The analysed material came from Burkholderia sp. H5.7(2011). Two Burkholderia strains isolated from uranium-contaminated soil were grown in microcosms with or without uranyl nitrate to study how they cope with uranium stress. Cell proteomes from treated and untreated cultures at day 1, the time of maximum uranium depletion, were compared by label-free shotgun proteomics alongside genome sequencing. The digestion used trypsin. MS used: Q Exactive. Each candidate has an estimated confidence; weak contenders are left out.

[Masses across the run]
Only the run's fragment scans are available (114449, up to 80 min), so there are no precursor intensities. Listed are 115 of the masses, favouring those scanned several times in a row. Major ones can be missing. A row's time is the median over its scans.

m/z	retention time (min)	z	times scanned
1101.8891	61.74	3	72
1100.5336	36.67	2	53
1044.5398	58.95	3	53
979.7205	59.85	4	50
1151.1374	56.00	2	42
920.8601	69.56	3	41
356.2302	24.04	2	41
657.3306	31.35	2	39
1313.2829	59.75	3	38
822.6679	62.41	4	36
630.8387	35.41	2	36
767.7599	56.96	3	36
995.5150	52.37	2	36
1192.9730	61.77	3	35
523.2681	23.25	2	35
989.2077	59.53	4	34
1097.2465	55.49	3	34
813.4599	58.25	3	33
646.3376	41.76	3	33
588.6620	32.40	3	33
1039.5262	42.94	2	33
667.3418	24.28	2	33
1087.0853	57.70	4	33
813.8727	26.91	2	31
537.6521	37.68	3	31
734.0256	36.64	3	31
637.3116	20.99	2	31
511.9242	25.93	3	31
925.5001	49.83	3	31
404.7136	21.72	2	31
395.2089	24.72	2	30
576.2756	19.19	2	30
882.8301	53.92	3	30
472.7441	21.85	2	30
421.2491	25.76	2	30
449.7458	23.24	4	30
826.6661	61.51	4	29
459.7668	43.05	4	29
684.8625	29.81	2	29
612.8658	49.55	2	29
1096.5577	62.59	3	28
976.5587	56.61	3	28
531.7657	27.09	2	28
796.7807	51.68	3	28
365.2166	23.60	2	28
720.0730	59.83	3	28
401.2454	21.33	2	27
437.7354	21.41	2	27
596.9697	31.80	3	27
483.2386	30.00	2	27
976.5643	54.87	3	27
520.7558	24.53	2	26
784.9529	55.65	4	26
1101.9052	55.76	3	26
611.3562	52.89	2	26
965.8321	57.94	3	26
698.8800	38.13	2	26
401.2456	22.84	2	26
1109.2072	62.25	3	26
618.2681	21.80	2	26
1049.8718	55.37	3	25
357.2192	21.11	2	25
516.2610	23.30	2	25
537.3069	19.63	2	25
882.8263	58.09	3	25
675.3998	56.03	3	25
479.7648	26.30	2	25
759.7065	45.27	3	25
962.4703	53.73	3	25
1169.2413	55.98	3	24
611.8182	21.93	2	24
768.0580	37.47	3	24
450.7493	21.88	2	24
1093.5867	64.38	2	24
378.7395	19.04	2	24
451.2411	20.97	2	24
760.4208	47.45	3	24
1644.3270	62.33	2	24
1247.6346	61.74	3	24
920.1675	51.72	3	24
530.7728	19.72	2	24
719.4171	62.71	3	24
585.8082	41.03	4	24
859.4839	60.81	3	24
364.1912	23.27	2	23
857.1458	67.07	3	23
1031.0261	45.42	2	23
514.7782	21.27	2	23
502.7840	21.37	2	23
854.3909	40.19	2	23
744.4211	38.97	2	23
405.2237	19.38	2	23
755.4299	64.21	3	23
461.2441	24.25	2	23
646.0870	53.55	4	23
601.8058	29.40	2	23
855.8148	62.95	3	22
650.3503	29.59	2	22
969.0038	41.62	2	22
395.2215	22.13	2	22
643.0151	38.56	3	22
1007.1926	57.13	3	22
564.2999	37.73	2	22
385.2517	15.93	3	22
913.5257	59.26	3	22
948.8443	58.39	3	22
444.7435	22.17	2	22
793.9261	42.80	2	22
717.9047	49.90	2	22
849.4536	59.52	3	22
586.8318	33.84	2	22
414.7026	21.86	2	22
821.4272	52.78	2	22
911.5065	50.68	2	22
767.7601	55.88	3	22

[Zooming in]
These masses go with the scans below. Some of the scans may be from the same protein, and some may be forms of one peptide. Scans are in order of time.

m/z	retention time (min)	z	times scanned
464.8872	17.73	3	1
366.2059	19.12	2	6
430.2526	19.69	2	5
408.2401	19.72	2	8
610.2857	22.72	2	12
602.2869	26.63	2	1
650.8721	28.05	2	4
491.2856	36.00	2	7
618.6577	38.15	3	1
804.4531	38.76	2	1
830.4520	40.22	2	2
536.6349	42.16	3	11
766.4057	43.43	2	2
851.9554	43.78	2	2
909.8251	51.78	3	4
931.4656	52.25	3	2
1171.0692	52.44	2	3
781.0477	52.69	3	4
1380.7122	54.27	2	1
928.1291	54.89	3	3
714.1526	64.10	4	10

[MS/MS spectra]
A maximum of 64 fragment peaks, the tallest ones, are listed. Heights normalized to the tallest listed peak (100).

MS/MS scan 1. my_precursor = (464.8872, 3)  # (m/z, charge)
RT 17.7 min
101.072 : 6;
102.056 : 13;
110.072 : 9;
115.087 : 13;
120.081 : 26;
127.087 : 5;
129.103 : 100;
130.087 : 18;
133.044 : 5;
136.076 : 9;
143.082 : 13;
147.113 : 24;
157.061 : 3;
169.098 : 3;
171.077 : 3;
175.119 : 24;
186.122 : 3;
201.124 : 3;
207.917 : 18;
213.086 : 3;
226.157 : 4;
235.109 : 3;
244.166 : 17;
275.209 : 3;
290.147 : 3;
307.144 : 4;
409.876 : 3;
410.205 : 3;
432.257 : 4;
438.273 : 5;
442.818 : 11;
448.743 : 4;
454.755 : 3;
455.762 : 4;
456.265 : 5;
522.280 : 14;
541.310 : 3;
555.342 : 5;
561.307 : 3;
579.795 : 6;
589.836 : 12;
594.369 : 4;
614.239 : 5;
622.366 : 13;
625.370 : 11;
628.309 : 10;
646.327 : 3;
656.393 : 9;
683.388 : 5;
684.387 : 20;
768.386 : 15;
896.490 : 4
Peptide call: M[Oxidation]SDFKSNEYKK
Assignment confidence: 99%
Protein: Phosphoenolpyruvate synthase (WM16_15400, A0A107JFY2, Burkholderia ubonensis)
Matched peaks:
129.103  y1-H2O+
120.081  imm. F
147.113  y1+
130.087  y1-NH3+
768.386  y6+
522.280  y8++
102.056  imm. E
136.076  imm. Y
579.795  y9++
438.273  y3+
448.743  y7++
896.490  y7+
171.077  b2-CH4SO+
275.209  y2+

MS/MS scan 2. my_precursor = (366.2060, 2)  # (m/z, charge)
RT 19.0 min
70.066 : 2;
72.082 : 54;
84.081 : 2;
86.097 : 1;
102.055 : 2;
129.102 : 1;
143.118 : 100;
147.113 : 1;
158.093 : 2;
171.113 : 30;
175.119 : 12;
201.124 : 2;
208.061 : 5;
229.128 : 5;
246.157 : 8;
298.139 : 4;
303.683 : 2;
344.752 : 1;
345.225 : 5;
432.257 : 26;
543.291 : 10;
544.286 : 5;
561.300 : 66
Peptide call: AVESVAR
Assignment confidence: 90%
Protein: Phosphoenolpyruvate synthase (WM16_15400, A0A107JFY2, Burkholderia ubonensis)
Matched peaks:
143.118  a2+
561.300  y5+
72.082  imm. V
171.113  b2+
432.257  y4+
175.119  y1+
543.291  y5-H2O+
246.157  y2+
229.128  y2-NH3+
345.225  y3+
102.055  imm. E
158.093  y1-NH3+

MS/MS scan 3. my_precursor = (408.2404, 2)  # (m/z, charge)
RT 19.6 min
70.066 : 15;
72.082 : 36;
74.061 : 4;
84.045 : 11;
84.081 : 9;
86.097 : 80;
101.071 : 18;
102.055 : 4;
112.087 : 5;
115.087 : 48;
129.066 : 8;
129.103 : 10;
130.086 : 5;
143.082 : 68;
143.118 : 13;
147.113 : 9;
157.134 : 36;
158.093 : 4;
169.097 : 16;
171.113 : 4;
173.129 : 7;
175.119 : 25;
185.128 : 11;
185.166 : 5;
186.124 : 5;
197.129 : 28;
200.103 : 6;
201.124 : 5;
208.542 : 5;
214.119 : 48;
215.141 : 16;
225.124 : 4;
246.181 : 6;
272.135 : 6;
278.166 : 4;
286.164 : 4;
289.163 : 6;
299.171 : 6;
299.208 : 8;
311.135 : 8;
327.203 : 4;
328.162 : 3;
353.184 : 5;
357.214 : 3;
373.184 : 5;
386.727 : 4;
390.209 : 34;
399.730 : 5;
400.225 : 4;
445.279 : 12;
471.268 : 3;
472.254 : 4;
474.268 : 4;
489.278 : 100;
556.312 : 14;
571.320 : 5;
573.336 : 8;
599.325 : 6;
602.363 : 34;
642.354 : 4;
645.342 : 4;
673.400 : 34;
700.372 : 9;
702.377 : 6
Peptide call: AAAIVTNR
Assignment confidence: 99%
Protein: Phosphoenolpyruvate synthase (WM16_15400, A0A107JFY2, Burkholderia ubonensis)
Matched peaks:
489.278  y4+
86.097  imm. L/I
143.082  b2+
115.087  a2+
214.119  b3+
72.082  imm. V
157.134  internal-AI-CO
602.363  y5+
673.400  y6+
390.209  y3+
175.119  y1+
185.128  internal-AI
299.208  a4+
173.129  internal-VT-CO
272.135  y2-NH3+
289.163  y2+
373.184  y3-NH3+
201.124  internal-VT
186.124  a3+
399.730  precursor-NH3++
112.087  imm. R-NH3
74.061  imm. T
327.203  b4+
158.093  y1-NH3+
472.254  y4-NH3+
471.268  y4-H2O+

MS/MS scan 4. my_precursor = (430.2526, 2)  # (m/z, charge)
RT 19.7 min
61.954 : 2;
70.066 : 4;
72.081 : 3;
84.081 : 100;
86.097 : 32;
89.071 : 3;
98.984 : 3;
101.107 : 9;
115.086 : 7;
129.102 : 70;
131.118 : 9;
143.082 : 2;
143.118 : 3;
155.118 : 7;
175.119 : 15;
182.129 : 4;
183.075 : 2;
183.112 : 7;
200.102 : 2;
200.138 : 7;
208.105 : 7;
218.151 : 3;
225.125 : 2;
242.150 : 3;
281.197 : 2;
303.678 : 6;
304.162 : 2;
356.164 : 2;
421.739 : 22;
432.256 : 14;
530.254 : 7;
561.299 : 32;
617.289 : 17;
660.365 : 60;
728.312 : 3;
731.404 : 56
Against scan 2, the neutral mass is about 128.09 Da heavier. The peaks in common include that scan's y1+, y4+ and y5+.
Peptide call: KAVESVAR
Assignment confidence: 99%
Protein: Phosphoenolpyruvate synthase (WM16_15400, A0A107JFY2, Burkholderia ubonensis)
Matched peaks:
84.081  imm. K-NH3
660.365  y6+
731.404  y7+
561.299  y5+
421.739  precursor-NH3++
175.119  y1+
432.256  y4+
101.107  a1+
200.138  b2+
183.112  b2-NH3+
182.129  b2-H2O+
72.081  imm. V
281.197  b3-H2O+

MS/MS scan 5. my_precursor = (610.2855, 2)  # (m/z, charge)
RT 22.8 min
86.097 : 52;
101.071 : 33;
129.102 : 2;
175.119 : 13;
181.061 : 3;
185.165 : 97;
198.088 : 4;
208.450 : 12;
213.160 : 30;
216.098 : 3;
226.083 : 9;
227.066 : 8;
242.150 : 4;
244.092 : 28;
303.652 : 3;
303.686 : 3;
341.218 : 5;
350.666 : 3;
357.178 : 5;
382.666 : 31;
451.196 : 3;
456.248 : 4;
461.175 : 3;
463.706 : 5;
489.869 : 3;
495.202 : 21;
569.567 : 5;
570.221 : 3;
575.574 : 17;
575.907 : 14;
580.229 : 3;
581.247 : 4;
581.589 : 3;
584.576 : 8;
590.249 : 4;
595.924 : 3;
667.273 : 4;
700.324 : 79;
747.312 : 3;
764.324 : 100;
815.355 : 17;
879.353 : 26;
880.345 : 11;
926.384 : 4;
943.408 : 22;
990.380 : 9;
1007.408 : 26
Peptide call: VIQDPSEM[Oxidation]ER
Assignment confidence: 99%
Protein: Phosphoenolpyruvate synthase (WM16_15400, A0A107JFY2, Burkholderia ubonensis)
Matched peaks:
764.324  y6+
185.165  a2+
700.324  y6-CH4SO+
86.097  imm. L/I
101.071  imm. Q
382.666  y6++
213.160  b2+
244.092  internal-QD
879.353  y7+
1007.408  y8+
943.408  y8-CH4SO+
495.202  y8-H2O++
815.355  y7-CH4SO+
175.119  y1+
990.380  y8-NH3+
357.178  internal-IQD
341.218  b3+
667.273  y5+
456.248  b4+
242.150  internal-IQ
451.196  y3+
350.666  y6-CH4SO++
216.098  internal-QD-CO

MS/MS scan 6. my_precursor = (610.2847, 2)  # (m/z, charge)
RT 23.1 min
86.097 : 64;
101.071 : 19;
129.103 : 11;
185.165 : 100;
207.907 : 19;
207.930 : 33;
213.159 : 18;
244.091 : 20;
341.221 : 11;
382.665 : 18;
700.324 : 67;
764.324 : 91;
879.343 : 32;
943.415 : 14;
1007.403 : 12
Same precursor as scan 5 and at about the same time. The peaks in common include that scan's b2+, b3+, y6+, y6++, y7+ and y8+.
Peptide call: VIQDPSEM[Oxidation]ER
Assignment confidence: 90%
Protein: Phosphoenolpyruvate synthase (WM16_15400, A0A107JFY2, Burkholderia ubonensis)
Matched peaks:
185.165  a2+
764.324  y6+
700.324  y6-CH4SO+
86.097  imm. L/I
879.343  y7+
244.091  internal-QD
101.071  imm. Q
382.665  y6++
213.159  b2+
943.415  y8-CH4SO+
1007.403  y8+
341.221  b3+

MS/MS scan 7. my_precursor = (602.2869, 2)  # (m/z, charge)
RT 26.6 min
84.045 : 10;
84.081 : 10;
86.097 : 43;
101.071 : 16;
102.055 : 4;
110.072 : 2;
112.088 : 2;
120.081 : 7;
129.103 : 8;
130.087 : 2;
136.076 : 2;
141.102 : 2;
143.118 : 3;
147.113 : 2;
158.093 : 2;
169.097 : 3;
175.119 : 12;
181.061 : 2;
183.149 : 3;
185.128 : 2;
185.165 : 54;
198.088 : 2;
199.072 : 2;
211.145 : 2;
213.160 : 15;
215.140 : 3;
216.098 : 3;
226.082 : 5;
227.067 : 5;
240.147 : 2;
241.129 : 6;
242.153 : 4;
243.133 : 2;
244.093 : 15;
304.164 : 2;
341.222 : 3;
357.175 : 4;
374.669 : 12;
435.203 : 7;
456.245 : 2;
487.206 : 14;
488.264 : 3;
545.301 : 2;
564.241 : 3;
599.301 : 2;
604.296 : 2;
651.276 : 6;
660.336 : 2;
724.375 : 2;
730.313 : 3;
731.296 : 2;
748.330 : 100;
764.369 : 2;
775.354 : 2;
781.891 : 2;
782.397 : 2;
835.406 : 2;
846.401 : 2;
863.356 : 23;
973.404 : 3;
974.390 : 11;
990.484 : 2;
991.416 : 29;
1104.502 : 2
Against scan 6, this peptide measures about 16.00 Da lighter. Shared peaks include scan 6's b2+ and b3+. Shifted by that mass, divided by the ion's charge: scan 6's y6+ to 748.330, y6++ to 374.669, y7+ to 863.356, y8+ to 991.416.
Peptide call: VIQDPSEMER
Assignment confidence: 99%
Protein: Phosphoenolpyruvate synthase (WM16_15400, A0A107JFY2, Burkholderia ubonensis)
Matched peaks:
748.330  y6+
185.165  a2+
86.097  imm. L/I
991.416  y8+
863.356  y7+
101.071  imm. Q
213.160  b2+
244.093  internal-QD
487.206  y8-H2O++
374.669  y6++
175.119  y1+
974.390  y8-NH3+
84.045  imm. E-H2O
435.203  y3+
651.276  y5+
102.055  imm. E
357.175  internal-IQD
973.404  y8-H2O+
564.241  y4+
341.222  b3+
216.098  internal-QD-CO
730.313  y6-H2O+
456.245  b4+
304.164  y2+
158.093  y1-NH3+
1104.502  y9+
112.088  imm. R-NH3
Probably mixed in: IEDTKDLSKDDEGALR, charge 3, m/z 602.30; its peaks: b2+ 243.133, y5+ 545.301, y6+ 660.336, y7+ 775.354, y9+ 990.484

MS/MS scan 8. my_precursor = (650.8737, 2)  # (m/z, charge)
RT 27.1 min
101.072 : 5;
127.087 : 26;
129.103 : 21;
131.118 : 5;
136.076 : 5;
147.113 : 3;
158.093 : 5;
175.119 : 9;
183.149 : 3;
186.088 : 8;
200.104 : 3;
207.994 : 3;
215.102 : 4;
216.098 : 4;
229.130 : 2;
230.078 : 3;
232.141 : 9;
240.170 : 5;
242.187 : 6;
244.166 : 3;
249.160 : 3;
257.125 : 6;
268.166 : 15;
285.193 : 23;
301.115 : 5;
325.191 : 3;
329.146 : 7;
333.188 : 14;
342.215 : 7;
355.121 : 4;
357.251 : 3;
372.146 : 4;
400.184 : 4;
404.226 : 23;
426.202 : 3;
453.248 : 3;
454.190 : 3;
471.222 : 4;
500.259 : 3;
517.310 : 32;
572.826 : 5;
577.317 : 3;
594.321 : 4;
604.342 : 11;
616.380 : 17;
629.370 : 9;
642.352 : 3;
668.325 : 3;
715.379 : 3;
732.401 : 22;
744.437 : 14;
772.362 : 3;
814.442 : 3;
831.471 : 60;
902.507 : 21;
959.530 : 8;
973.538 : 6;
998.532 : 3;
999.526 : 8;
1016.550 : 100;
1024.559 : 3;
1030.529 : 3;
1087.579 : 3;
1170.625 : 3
Peptide call: LK[Carbamyl]GQSQVLATGR
Assignment confidence: 85%
Next best: anything else (prob. 15%)
Protein: Phosphoenolpyruvate synthase (WM16_15400, A0A107JFY2, Burkholderia ubonensis)
Matched peaks:
1016.550  y10+
831.471  y8+
517.310  y5+
285.193  b2+
404.226  y4+
616.380  y6+
268.166  b2-NH3+
744.437  y7+
333.188  y3+
175.119  y1+
232.141  y2+
186.088  internal-GQ
999.526  y10-NH3+
959.530  y9+
342.215  b3+
158.093  y1-NH3+
101.072  imm. Q
216.098  internal-QS
814.442  y8-NH3+
325.191  b3-NH3+
642.352  precursor-NH3++
1170.625  y11-NH3+
998.532  y10-H2O+
453.248  b4-NH3+
229.130  internal-K[Carbamyl]G

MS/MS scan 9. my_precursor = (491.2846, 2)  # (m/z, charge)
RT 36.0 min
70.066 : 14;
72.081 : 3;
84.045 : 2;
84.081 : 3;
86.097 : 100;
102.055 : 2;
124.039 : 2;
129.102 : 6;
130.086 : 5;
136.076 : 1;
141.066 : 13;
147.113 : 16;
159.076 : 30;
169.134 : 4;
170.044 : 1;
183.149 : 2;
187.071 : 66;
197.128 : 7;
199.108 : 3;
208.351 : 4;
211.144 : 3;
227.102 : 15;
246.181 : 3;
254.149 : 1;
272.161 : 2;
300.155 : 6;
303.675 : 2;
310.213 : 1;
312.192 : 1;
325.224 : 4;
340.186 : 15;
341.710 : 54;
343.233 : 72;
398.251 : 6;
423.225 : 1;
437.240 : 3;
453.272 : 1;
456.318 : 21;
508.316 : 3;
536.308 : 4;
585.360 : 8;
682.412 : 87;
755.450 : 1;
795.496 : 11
Peptide call: GELPEIPVK
Assignment confidence: 99%
Protein: Phosphoenolpyruvate synthase (WM16_15400, A0A107JFY2, Burkholderia ubonensis)
Matched peaks:
86.097  imm. L/I
682.412  y6+
343.233  y3+
187.071  b2+
341.710  y6++
159.076  a2+
456.318  y4+
147.113  y1+
340.186  internal-ELP
227.102  internal-PE
70.066  imm. P
795.496  y7+
585.360  y5+
197.128  internal-PV
129.102  y1-H2O+
300.155  b3+
398.251  y7++
130.086  y1-NH3+
536.308  internal-PEIPV
325.224  y3-H2O+
169.134  internal-PV-CO
246.181  y2+
437.240  internal-PEIP
84.081  imm. K-NH3
211.144  internal-LP
199.108  internal-PE-CO
72.081  imm. V
272.161  a3+
102.055  imm. E
84.045  imm. E-H2O
183.149  internal-LP-CO
310.213  internal-IPV
453.272  internal-LPEI

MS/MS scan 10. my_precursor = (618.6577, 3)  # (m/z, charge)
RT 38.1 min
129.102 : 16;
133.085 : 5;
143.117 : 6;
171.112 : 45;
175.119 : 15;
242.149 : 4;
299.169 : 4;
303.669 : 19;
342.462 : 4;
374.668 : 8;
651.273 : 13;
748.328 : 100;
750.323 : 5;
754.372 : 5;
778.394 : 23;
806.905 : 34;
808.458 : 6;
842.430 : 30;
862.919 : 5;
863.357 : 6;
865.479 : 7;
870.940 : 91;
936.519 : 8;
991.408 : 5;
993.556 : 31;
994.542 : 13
Relative to scan 7, the neutral mass is about 650.39 Da heavier. Shared peaks include that scan's y1+, y5+, y6+, y6++, y7+ and y8+.
Peptide call: IGAGPVRVIQDPSEMER
Assignment confidence: 99%
Protein: Phosphoenolpyruvate synthase (WM16_15400, A0A107JFY2, Burkholderia ubonensis)
Matched peaks:
748.328  y6+
870.940  y16++
171.112  b2+
806.905  y14++
842.430  y15++
778.394  y13++
175.119  y1+
651.273  y5+
374.668  y6++
863.357  y7+
143.117  a2+
991.408  y8+
242.149  b3+
299.169  b4+

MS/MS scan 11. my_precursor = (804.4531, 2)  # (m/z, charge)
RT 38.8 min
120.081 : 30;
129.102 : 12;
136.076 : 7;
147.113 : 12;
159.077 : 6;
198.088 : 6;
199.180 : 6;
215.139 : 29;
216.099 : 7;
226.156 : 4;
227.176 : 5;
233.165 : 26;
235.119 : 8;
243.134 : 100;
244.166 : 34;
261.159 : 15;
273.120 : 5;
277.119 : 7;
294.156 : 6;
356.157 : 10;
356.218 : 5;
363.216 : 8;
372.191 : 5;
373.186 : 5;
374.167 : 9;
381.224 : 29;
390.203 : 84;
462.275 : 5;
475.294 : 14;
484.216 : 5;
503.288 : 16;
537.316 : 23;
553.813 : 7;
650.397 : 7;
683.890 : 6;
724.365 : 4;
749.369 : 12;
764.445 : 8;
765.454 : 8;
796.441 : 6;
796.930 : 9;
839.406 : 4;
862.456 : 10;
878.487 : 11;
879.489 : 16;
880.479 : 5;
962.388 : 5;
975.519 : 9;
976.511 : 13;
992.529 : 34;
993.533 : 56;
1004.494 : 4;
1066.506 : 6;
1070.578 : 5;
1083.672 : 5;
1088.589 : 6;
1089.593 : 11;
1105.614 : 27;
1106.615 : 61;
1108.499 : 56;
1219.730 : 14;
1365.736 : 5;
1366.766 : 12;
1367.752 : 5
Peptide call: LEFIINNNIGVHPK
Assignment confidence: 99%
Protein: Phosphoenolpyruvate synthase (WM16_15400, A0A107JFY2, Burkholderia ubonensis)
Matched peaks:
243.134  b2+
390.203  b3+
992.529  y9+
244.166  y2+
120.081  imm. F
215.139  a2+
381.224  y3+
1105.614  y10+
233.165  internal-FI-CO
537.316  y5+
503.288  b4+
261.159  internal-FI
475.294  a4+
129.102  y1-H2O+
147.113  y1+
878.487  y8+
363.216  y3-H2O+
235.119  internal-HP
764.445  y7+
277.119  internal-EF
650.397  y6+
294.156  internal-GVH
1088.589  y10-NH3+
199.180  internal-II-CO
372.191  b3-H2O+
227.176  internal-II
226.156  y2-H2O+

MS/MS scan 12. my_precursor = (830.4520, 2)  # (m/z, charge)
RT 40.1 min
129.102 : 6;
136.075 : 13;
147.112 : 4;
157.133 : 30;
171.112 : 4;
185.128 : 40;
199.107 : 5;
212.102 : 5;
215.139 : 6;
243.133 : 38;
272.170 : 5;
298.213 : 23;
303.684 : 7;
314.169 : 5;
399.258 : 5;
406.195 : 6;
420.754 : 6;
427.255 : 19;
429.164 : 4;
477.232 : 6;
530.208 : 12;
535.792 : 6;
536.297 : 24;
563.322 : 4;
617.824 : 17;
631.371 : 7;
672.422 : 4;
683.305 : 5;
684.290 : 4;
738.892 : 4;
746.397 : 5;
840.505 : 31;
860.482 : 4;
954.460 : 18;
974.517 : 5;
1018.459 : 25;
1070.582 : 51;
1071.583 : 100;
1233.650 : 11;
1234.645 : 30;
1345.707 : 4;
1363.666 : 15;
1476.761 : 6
Peptide call: AILEYPNIDQDLKK
Assignment confidence: 99%
Protein: Phosphoenolpyruvate synthase (WM16_15400, A0A107JFY2, Burkholderia ubonensis)
Matched peaks:
1070.582  y9+
185.128  b2+
157.133  a2+
298.213  b3+
427.255  b4+
136.075  imm. Y
1233.650  y10+
631.371  y5+
406.195  internal-LEY
535.792  y9++
129.102  y1-H2O+
746.397  y6+
399.258  a4+
147.112  y1+

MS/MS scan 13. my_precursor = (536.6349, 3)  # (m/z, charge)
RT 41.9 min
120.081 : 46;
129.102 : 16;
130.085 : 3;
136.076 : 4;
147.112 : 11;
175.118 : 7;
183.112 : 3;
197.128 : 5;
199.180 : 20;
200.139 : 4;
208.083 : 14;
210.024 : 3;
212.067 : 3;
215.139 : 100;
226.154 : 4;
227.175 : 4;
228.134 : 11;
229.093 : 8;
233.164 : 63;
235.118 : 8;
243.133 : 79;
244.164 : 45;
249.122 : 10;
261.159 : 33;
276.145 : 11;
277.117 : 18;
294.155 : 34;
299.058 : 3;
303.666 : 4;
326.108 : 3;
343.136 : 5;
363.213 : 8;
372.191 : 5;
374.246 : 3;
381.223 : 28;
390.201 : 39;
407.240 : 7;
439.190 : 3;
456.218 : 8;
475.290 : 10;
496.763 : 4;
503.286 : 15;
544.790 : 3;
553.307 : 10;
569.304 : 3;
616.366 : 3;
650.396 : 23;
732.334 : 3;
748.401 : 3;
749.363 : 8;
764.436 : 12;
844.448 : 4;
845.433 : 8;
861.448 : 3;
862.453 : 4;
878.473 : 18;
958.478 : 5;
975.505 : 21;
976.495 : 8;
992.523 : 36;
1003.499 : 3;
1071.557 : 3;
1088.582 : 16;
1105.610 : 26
Same neutral mass as scan 11, at another charge, but 3 min later. The peaks in common include scan 11's y1+, y2+, y3+, y6+, y7+, y8+, y9+ and y10+.
Peptide call: LEFIINNNIGVHPK
Assignment confidence: 99%
Protein: Phosphoenolpyruvate synthase (WM16_15400, A0A107JFY2, Burkholderia ubonensis)
Matched peaks:
215.139  a2+
243.133  b2+
233.164  internal-FI-CO
120.081  imm. F
244.164  y2+
390.201  b3+
992.523  y9+
294.155  internal-GVH
261.159  internal-FI
381.223  y3+
1105.610  y10+
650.396  y6+
975.505  y9-NH3+
199.180  internal-II-CO
277.117  internal-EF
878.473  y8+
1088.582  y10-NH3+
129.102  y1-H2O+
503.286  b4+
764.436  y7+
147.112  y1+
228.134  internal-IN
475.290  a4+
249.122  internal-EF-CO
553.307  y10++
235.118  internal-HP
363.213  y3-H2O+
456.218  internal-INNN
229.093  internal-NN
407.240  internal-IGVH
372.191  b3-H2O+
343.136  internal-NNN
844.448  b7+
227.175  internal-II
226.154  y2-H2O+
496.763  y9++
200.139  internal-IN-CO
130.085  y1-NH3+
616.366  b5+
861.448  y8-NH3+
544.790  y10-NH3++

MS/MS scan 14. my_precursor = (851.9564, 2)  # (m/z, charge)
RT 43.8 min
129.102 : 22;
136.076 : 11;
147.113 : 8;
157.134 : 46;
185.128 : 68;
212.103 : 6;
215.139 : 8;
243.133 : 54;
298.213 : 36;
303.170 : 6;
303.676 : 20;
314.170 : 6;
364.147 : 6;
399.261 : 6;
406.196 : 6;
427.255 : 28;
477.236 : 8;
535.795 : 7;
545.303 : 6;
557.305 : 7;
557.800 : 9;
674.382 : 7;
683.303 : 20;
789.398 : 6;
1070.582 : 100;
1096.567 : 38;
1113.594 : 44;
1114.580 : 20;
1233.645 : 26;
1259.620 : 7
Relative to scan 12, the neutral mass is about 43.01 Da heavier. The peaks in common include that scan's b2+, b3+, b4+ and y1+. Moved by the same mass, divided by the ion's charge: scan 12's y5+ to 674.382, y6+ to 789.398, y9+ to 1113.594, y9++ to 557.305.
Peptide call: AILEYPNIDQDLK[Carbamyl]K
Assignment confidence: 90%
Protein: Phosphoenolpyruvate synthase (WM16_15400, A0A107JFY2, Burkholderia ubonensis)
Matched peaks:
185.128  b2+
243.133  internal-LE
157.134  a2+
1113.594  y9+
1096.567  y9-NH3+
298.213  b3+
427.255  b4+
129.102  y1-H2O+
683.303  internal-PNIDQD
136.076  imm. Y
147.113  y1+
215.139  internal-LE-CO
557.305  y9++
674.382  y5+
1259.620  y10-NH3+
212.103  internal-PN
406.196  internal-LEY
399.261  a4+
789.398  y6+

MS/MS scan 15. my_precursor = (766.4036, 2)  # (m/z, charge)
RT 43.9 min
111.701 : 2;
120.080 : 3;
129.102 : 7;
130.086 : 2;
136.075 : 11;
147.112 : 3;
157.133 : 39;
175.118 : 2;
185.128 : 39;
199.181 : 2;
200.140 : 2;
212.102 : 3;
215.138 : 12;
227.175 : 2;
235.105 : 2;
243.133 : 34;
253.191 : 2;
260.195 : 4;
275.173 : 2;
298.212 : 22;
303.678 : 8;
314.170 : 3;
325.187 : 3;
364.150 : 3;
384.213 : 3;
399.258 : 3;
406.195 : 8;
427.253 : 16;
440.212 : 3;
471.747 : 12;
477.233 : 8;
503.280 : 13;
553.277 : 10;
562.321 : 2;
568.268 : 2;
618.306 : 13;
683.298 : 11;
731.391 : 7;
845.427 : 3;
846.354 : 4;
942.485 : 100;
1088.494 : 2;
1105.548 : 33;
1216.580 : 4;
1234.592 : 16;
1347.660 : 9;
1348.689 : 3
Against scan 12, this peptide measures about 128.10 Da lighter. The peaks in common include scan 12's b2+, b3+, b4+ and y1+. Shifted by that mass, divided by the ion's charge: scan 12's y5+ to 503.280 (y4+ here), y6+ to 618.306 (y5+ here), y9+ to 942.485 (y8+ here), y9++ to 471.747 (y8++ here), y10+ to 1105.548 (y9+ here).
Peptide call: AILEYPNIDQDLK
Assignment confidence: 99%
Protein: Phosphoenolpyruvate synthase (WM16_15400, A0A107JFY2, Burkholderia ubonensis)
Matched peaks:
942.485  y8+
157.133  a2+
185.128  b2+
243.133  internal-LE
1105.548  y9+
298.212  b3+
1234.592  y10+
427.253  b4+
503.280  y4+
618.306  y5+
471.747  y8++
215.138  internal-LE-CO
136.075  imm. Y
683.298  internal-PNIDQD
553.277  y9++
406.195  internal-LEY
129.102  y1-H2O+
731.391  y6+
1216.580  y10-H2O+
260.195  y2+
212.102  internal-PN
399.258  a4+
440.212  internal-PNID
147.112  y1+
845.427  y7+
325.187  internal-PNI
568.268  internal-PNIDQ
130.086  y1-NH3+
227.175  internal-IL
199.181  internal-IL-CO

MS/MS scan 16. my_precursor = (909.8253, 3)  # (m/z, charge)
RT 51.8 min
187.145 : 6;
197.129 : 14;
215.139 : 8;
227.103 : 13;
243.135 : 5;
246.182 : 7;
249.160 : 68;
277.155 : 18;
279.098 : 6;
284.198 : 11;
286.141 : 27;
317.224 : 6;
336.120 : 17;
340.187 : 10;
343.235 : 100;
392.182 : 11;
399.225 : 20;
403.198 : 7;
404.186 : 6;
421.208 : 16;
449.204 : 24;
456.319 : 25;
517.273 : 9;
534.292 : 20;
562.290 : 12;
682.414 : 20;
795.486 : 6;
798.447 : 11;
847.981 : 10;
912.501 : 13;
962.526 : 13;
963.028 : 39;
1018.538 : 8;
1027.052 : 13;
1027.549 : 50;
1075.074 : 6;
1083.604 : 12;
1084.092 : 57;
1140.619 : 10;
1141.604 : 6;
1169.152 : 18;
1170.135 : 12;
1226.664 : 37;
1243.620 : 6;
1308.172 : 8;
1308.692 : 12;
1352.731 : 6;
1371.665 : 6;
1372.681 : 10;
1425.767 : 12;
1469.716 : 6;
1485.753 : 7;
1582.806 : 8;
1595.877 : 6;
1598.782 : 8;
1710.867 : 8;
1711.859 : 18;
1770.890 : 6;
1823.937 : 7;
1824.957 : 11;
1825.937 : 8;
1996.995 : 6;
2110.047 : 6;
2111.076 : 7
Against scan 9, this peptide measures about 1745.90 Da heavier. Recurring here: scan 9's y2+, y3+, y4+ and y6+.
Peptide call: IYDGLLETEVTEVQRGELPEIPVK
Assignment confidence: 90%
Protein: Phosphoenolpyruvate synthase (WM16_15400, A0A107JFY2, Burkholderia ubonensis)
Matched peaks:
343.235  y3+
249.160  a2+
286.141  internal-DGL
456.319  y4+
449.204  b4+
534.292  a5+
399.225  internal-DGLL
682.414  y6+
277.155  b2+
336.120  internal-YDG
421.208  a4+
1027.052  y18++
962.526  y17++
562.290  b5+
392.182  b3+
284.198  internal-GLL
340.187  internal-ELP
1018.538  y18-NH3++
246.182  y2+
1075.074  y19-NH3++

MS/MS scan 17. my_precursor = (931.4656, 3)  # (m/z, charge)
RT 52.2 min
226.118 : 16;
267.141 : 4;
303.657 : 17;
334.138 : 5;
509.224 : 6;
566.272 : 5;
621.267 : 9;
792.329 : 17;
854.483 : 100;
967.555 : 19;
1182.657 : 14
Peptide call: IM[Oxidation]M[Oxidation]NVGNPQLAFDFSQLPNAGVGLAR
Assignment confidence: 60%
Next best: anything else (prob. 40%)
Protein: Phosphoenolpyruvate synthase (WM16_15400, A0A107JFY2, Burkholderia ubonensis), if the peptide is right
Matched peaks:
854.483  y9+
967.555  y10+
792.329  b7+
226.118  internal-PQ
1182.657  y12+
621.267  b5+
334.138  internal-AFD

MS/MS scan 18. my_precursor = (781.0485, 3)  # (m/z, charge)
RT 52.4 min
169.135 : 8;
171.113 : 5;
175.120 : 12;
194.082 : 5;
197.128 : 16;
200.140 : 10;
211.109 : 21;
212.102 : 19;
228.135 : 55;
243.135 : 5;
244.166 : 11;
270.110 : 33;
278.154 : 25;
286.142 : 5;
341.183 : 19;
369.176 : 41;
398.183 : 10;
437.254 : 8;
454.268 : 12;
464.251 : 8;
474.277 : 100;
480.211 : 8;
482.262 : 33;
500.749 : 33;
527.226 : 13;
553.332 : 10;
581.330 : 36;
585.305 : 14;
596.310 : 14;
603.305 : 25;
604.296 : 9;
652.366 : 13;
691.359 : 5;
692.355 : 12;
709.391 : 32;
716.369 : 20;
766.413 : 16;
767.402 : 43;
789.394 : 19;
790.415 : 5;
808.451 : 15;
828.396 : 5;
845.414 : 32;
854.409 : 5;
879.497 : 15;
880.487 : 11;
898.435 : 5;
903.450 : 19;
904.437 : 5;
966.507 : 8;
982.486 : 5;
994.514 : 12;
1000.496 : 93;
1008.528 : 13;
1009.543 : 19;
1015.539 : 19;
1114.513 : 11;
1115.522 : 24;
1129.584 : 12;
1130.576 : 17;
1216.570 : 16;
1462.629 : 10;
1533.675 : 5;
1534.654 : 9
Peptide call: VQPGDVLVADMTDPNWEPVMK
Assignment confidence: 99%
Protein: Phosphoenolpyruvate synthase (WM16_15400, A0A107JFY2, Burkholderia ubonensis)
Matched peaks:
474.277  y4+
1000.496  y8+
228.135  b2+
369.176  internal-PGDV
581.330  internal-PGDVLV
500.749  y8++
482.262  internal-PGDVL
270.110  internal-PGD
709.391  b7+
278.154  y2+
1115.522  y9+
211.109  b2-NH3+
903.450  y7+
789.394  y6+
212.102  internal-PN
197.128  internal-PV
1216.570  y10+
808.451  b8+
879.497  b9+
596.310  b6+
585.305  y5-H2O+
527.226  internal-PNWE
994.514  b10+
692.355  b7-NH3+
1462.629  y12+
398.183  internal-PNW
200.140  a2+
169.135  internal-PV-CO
480.211  b5-NH3+
171.113  internal-VA
286.142  internal-VAD
1533.675  y13+
982.486  y8-H2O+

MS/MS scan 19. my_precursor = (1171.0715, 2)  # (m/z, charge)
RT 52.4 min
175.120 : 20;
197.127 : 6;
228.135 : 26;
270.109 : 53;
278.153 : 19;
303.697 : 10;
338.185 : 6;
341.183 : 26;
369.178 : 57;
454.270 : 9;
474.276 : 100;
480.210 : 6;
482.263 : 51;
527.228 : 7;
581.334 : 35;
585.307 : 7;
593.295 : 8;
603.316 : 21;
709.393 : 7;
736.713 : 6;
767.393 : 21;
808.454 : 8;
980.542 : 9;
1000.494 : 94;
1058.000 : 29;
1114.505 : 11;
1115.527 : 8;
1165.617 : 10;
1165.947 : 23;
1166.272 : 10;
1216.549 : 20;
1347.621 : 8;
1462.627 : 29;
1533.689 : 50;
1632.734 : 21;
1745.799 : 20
The same neutral mass as scan 18, in a different charge state and at about the same time. The peaks in common include that scan's b8+, y2+, y4+, y8+, y9+, y10+, y12+ and y13+.
Peptide call: VQPGDVLVADMTDPNWEPVMK
Assignment confidence: 99%
Protein: Phosphoenolpyruvate synthase (WM16_15400, A0A107JFY2, Burkholderia ubonensis)
Matched peaks:
474.276  y4+
1000.494  y8+
369.178  internal-PGDV
270.109  internal-PGD
482.263  internal-PGDVL
1533.689  y13+
581.334  internal-PGDVLV
1462.627  y12+
228.135  b2+
1632.734  y14+
603.316  y5+
1216.549  y10+
1745.799  y15+
278.153  y2+
1115.527  y9+
1347.621  y11+
808.454  b8+
709.393  b7+
527.228  internal-PNWE
585.307  y5-H2O+
480.210  b5-NH3+
197.127  internal-PV

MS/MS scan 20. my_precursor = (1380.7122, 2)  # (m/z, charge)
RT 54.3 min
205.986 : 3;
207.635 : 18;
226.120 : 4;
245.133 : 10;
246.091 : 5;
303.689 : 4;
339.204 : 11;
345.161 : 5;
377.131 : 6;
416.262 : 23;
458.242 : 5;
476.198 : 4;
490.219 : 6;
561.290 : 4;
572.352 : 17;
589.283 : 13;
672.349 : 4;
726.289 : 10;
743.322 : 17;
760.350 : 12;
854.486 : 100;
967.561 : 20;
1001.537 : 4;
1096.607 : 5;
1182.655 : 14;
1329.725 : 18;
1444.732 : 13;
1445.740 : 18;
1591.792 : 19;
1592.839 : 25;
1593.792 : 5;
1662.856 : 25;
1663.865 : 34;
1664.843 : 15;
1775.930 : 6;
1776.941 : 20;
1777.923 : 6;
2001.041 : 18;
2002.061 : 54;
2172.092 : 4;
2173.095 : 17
Peptide call: IMMNVGNPQLAFDFSQLPNAGVGLAR
Assignment confidence: 99%
Protein: Phosphoenolpyruvate synthase (WM16_15400, A0A107JFY2, Burkholderia ubonensis)
Matched peaks:
854.486  y9+
1663.865  y16+ iso1
1662.856  y16+
416.262  y4+
967.561  y10+
1591.792  y15+
2001.041  y19+
1445.740  y14+ iso1
1329.725  y13+
572.352  y6+
743.322  b7-NH3+
1182.655  y12+
1444.732  y14+
589.283  b5+
760.350  b7+
339.204  internal-PQL
245.133  b2+
1775.930  y17+
490.219  b4+
377.131  internal-MMN
345.161  internal-MNV
246.091  internal-MN
476.198  internal-MMNV
2172.092  y21+
226.120  internal-PQ
561.290  a5+

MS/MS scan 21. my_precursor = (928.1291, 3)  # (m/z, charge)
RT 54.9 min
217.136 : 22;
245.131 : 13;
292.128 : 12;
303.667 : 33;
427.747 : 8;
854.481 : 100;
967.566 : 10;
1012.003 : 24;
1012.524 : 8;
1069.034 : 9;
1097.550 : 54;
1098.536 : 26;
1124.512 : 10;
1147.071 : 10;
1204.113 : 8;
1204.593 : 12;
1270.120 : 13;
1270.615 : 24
Peptide call: IMMNVGNPQLAFDFSQLPNAGVGLAR plus a sodium ion in place of a proton (+21.982 Da), site not determined
Assignment confidence: 40%
Next best: anything else (prob. 60%)
Protein: Phosphoenolpyruvate synthase (WM16_15400, A0A107JFY2, Burkholderia ubonensis), if the peptide is right
Matched peaks:
854.481  y9+
1097.550  y21++
1098.536  b10+
1012.003  y19++
217.136  a2+
245.131  b2+
1147.071  y22++
967.566  y10+
1069.034  y20++
1204.113  y23++
427.747  y9++

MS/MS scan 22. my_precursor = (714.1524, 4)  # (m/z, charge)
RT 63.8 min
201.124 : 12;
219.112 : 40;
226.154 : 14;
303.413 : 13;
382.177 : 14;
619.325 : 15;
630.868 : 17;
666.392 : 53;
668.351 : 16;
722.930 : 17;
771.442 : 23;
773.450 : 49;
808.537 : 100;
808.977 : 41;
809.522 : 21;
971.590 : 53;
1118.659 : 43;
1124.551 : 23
Peptide call: AFYVDKLTEGIATIAAAFYPKPVIVR
Assignment confidence: 90%
Protein: Phosphoenolpyruvate synthase (WM16_15400, A0A107JFY2, Burkholderia ubonensis)
Matched peaks:
808.537  y7+
971.590  y8+
666.392  y12++
773.450  y14++
1118.659  y9+
808.977  y15++
219.112  b2+
1124.551  b10+
722.930  y13++
630.868  y11++
619.325  b11++
226.154  internal-PK
382.177  b3+

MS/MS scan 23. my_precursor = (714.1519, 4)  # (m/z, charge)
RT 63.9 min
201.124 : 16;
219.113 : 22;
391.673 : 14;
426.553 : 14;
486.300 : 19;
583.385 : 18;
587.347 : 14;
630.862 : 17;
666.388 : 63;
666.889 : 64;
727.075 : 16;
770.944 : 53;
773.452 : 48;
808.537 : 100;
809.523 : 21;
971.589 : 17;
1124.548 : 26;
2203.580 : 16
The same precursor as scan 22 and at about the same time. Recurring here: that scan's b2+, b10+, y7+, y8+, y12++ and y14++.
Peptide call: AFYVDKLTEGIATIAAAFYPKPVIVR
Assignment confidence: 90%
Protein: Phosphoenolpyruvate synthase (WM16_15400, A0A107JFY2, Burkholderia ubonensis)
Matched peaks:
808.537  y7+
666.889  y12++ iso1
666.388  y12++
773.452  y14++
1124.548  b10+
219.113  b2+
486.300  y8++
583.385  y5+
971.589  y8+

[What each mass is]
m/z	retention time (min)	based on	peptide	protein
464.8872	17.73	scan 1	M[Oxidation]SDFKSNEYKK	Phosphoenolpyruvate synthase (A0A107JFY2)
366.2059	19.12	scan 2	AVESVAR	Phosphoenolpyruvate synthase (A0A107JFY2)
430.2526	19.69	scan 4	KAVESVAR	Phosphoenolpyruvate synthase (A0A107JFY2)
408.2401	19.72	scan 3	AAAIVTNR	Phosphoenolpyruvate synthase (A0A107JFY2)
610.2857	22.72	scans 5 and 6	VIQDPSEM[Oxidation]ER	Phosphoenolpyruvate synthase (A0A107JFY2)
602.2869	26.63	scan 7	VIQDPSEMER	Phosphoenolpyruvate synthase (A0A107JFY2)
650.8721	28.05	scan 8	LK[Carbamyl]GQSQVLATGR	Phosphoenolpyruvate synthase (A0A107JFY2)
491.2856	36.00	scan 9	GELPEIPVK	Phosphoenolpyruvate synthase (A0A107JFY2)
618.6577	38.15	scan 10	IGAGPVRVIQDPSEMER	Phosphoenolpyruvate synthase (A0A107JFY2)
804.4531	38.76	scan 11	LEFIINNNIGVHPK	Phosphoenolpyruvate synthase (A0A107JFY2)
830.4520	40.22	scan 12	AILEYPNIDQDLKK	Phosphoenolpyruvate synthase (A0A107JFY2)
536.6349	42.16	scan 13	LEFIINNNIGVHPK	Phosphoenolpyruvate synthase (A0A107JFY2)
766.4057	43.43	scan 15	AILEYPNIDQDLK	Phosphoenolpyruvate synthase (A0A107JFY2)
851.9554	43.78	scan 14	AILEYPNIDQDLK[Carbamyl]K	Phosphoenolpyruvate synthase (A0A107JFY2)
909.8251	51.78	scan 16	IYDGLLETEVTEVQRGELPEIPVK	Phosphoenolpyruvate synthase (A0A107JFY2)
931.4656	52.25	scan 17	IM[Oxidation]M[Oxidation]NVGNPQLAFDFSQLPNAGVGLAR (uncertain)	Phosphoenolpyruvate synthase (A0A107JFY2), if the peptide is right
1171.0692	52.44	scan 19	VQPGDVLVADMTDPNWEPVMK	Phosphoenolpyruvate synthase (A0A107JFY2)
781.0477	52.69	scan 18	VQPGDVLVADMTDPNWEPVMK	Phosphoenolpyruvate synthase (A0A107JFY2)
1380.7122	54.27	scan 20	IMMNVGNPQLAFDFSQLPNAGVGLAR	Phosphoenolpyruvate synthase (A0A107JFY2)
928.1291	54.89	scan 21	IMMNVGNPQLAFDFSQLPNAGVGLAR plus a sodium ion in place of a proton (+21.982 Da), site not determined (only a guess)	Phosphoenolpyruvate synthase (A0A107JFY2), if the peptide is right
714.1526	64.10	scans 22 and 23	AFYVDKLTEGIATIAAAFYPKPVIVR	Phosphoenolpyruvate synthase (A0A107JFY2)

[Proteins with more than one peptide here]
- Scans 1, 2, 3, 4, 5, 6, 7, 8, 9, 10, 11, 12, 13, 14, 15, 16, 18, 19, 20, 22 and 23: 15 peptides of Phosphoenolpyruvate synthase (WM16_15400, A0A107JFY2, Burkholderia ubonensis). These scans cover residues 358-369, 375-412, 414-421, 468-552 and 559-595 of its 799 residues. Scans 17 and 21 may belong here too.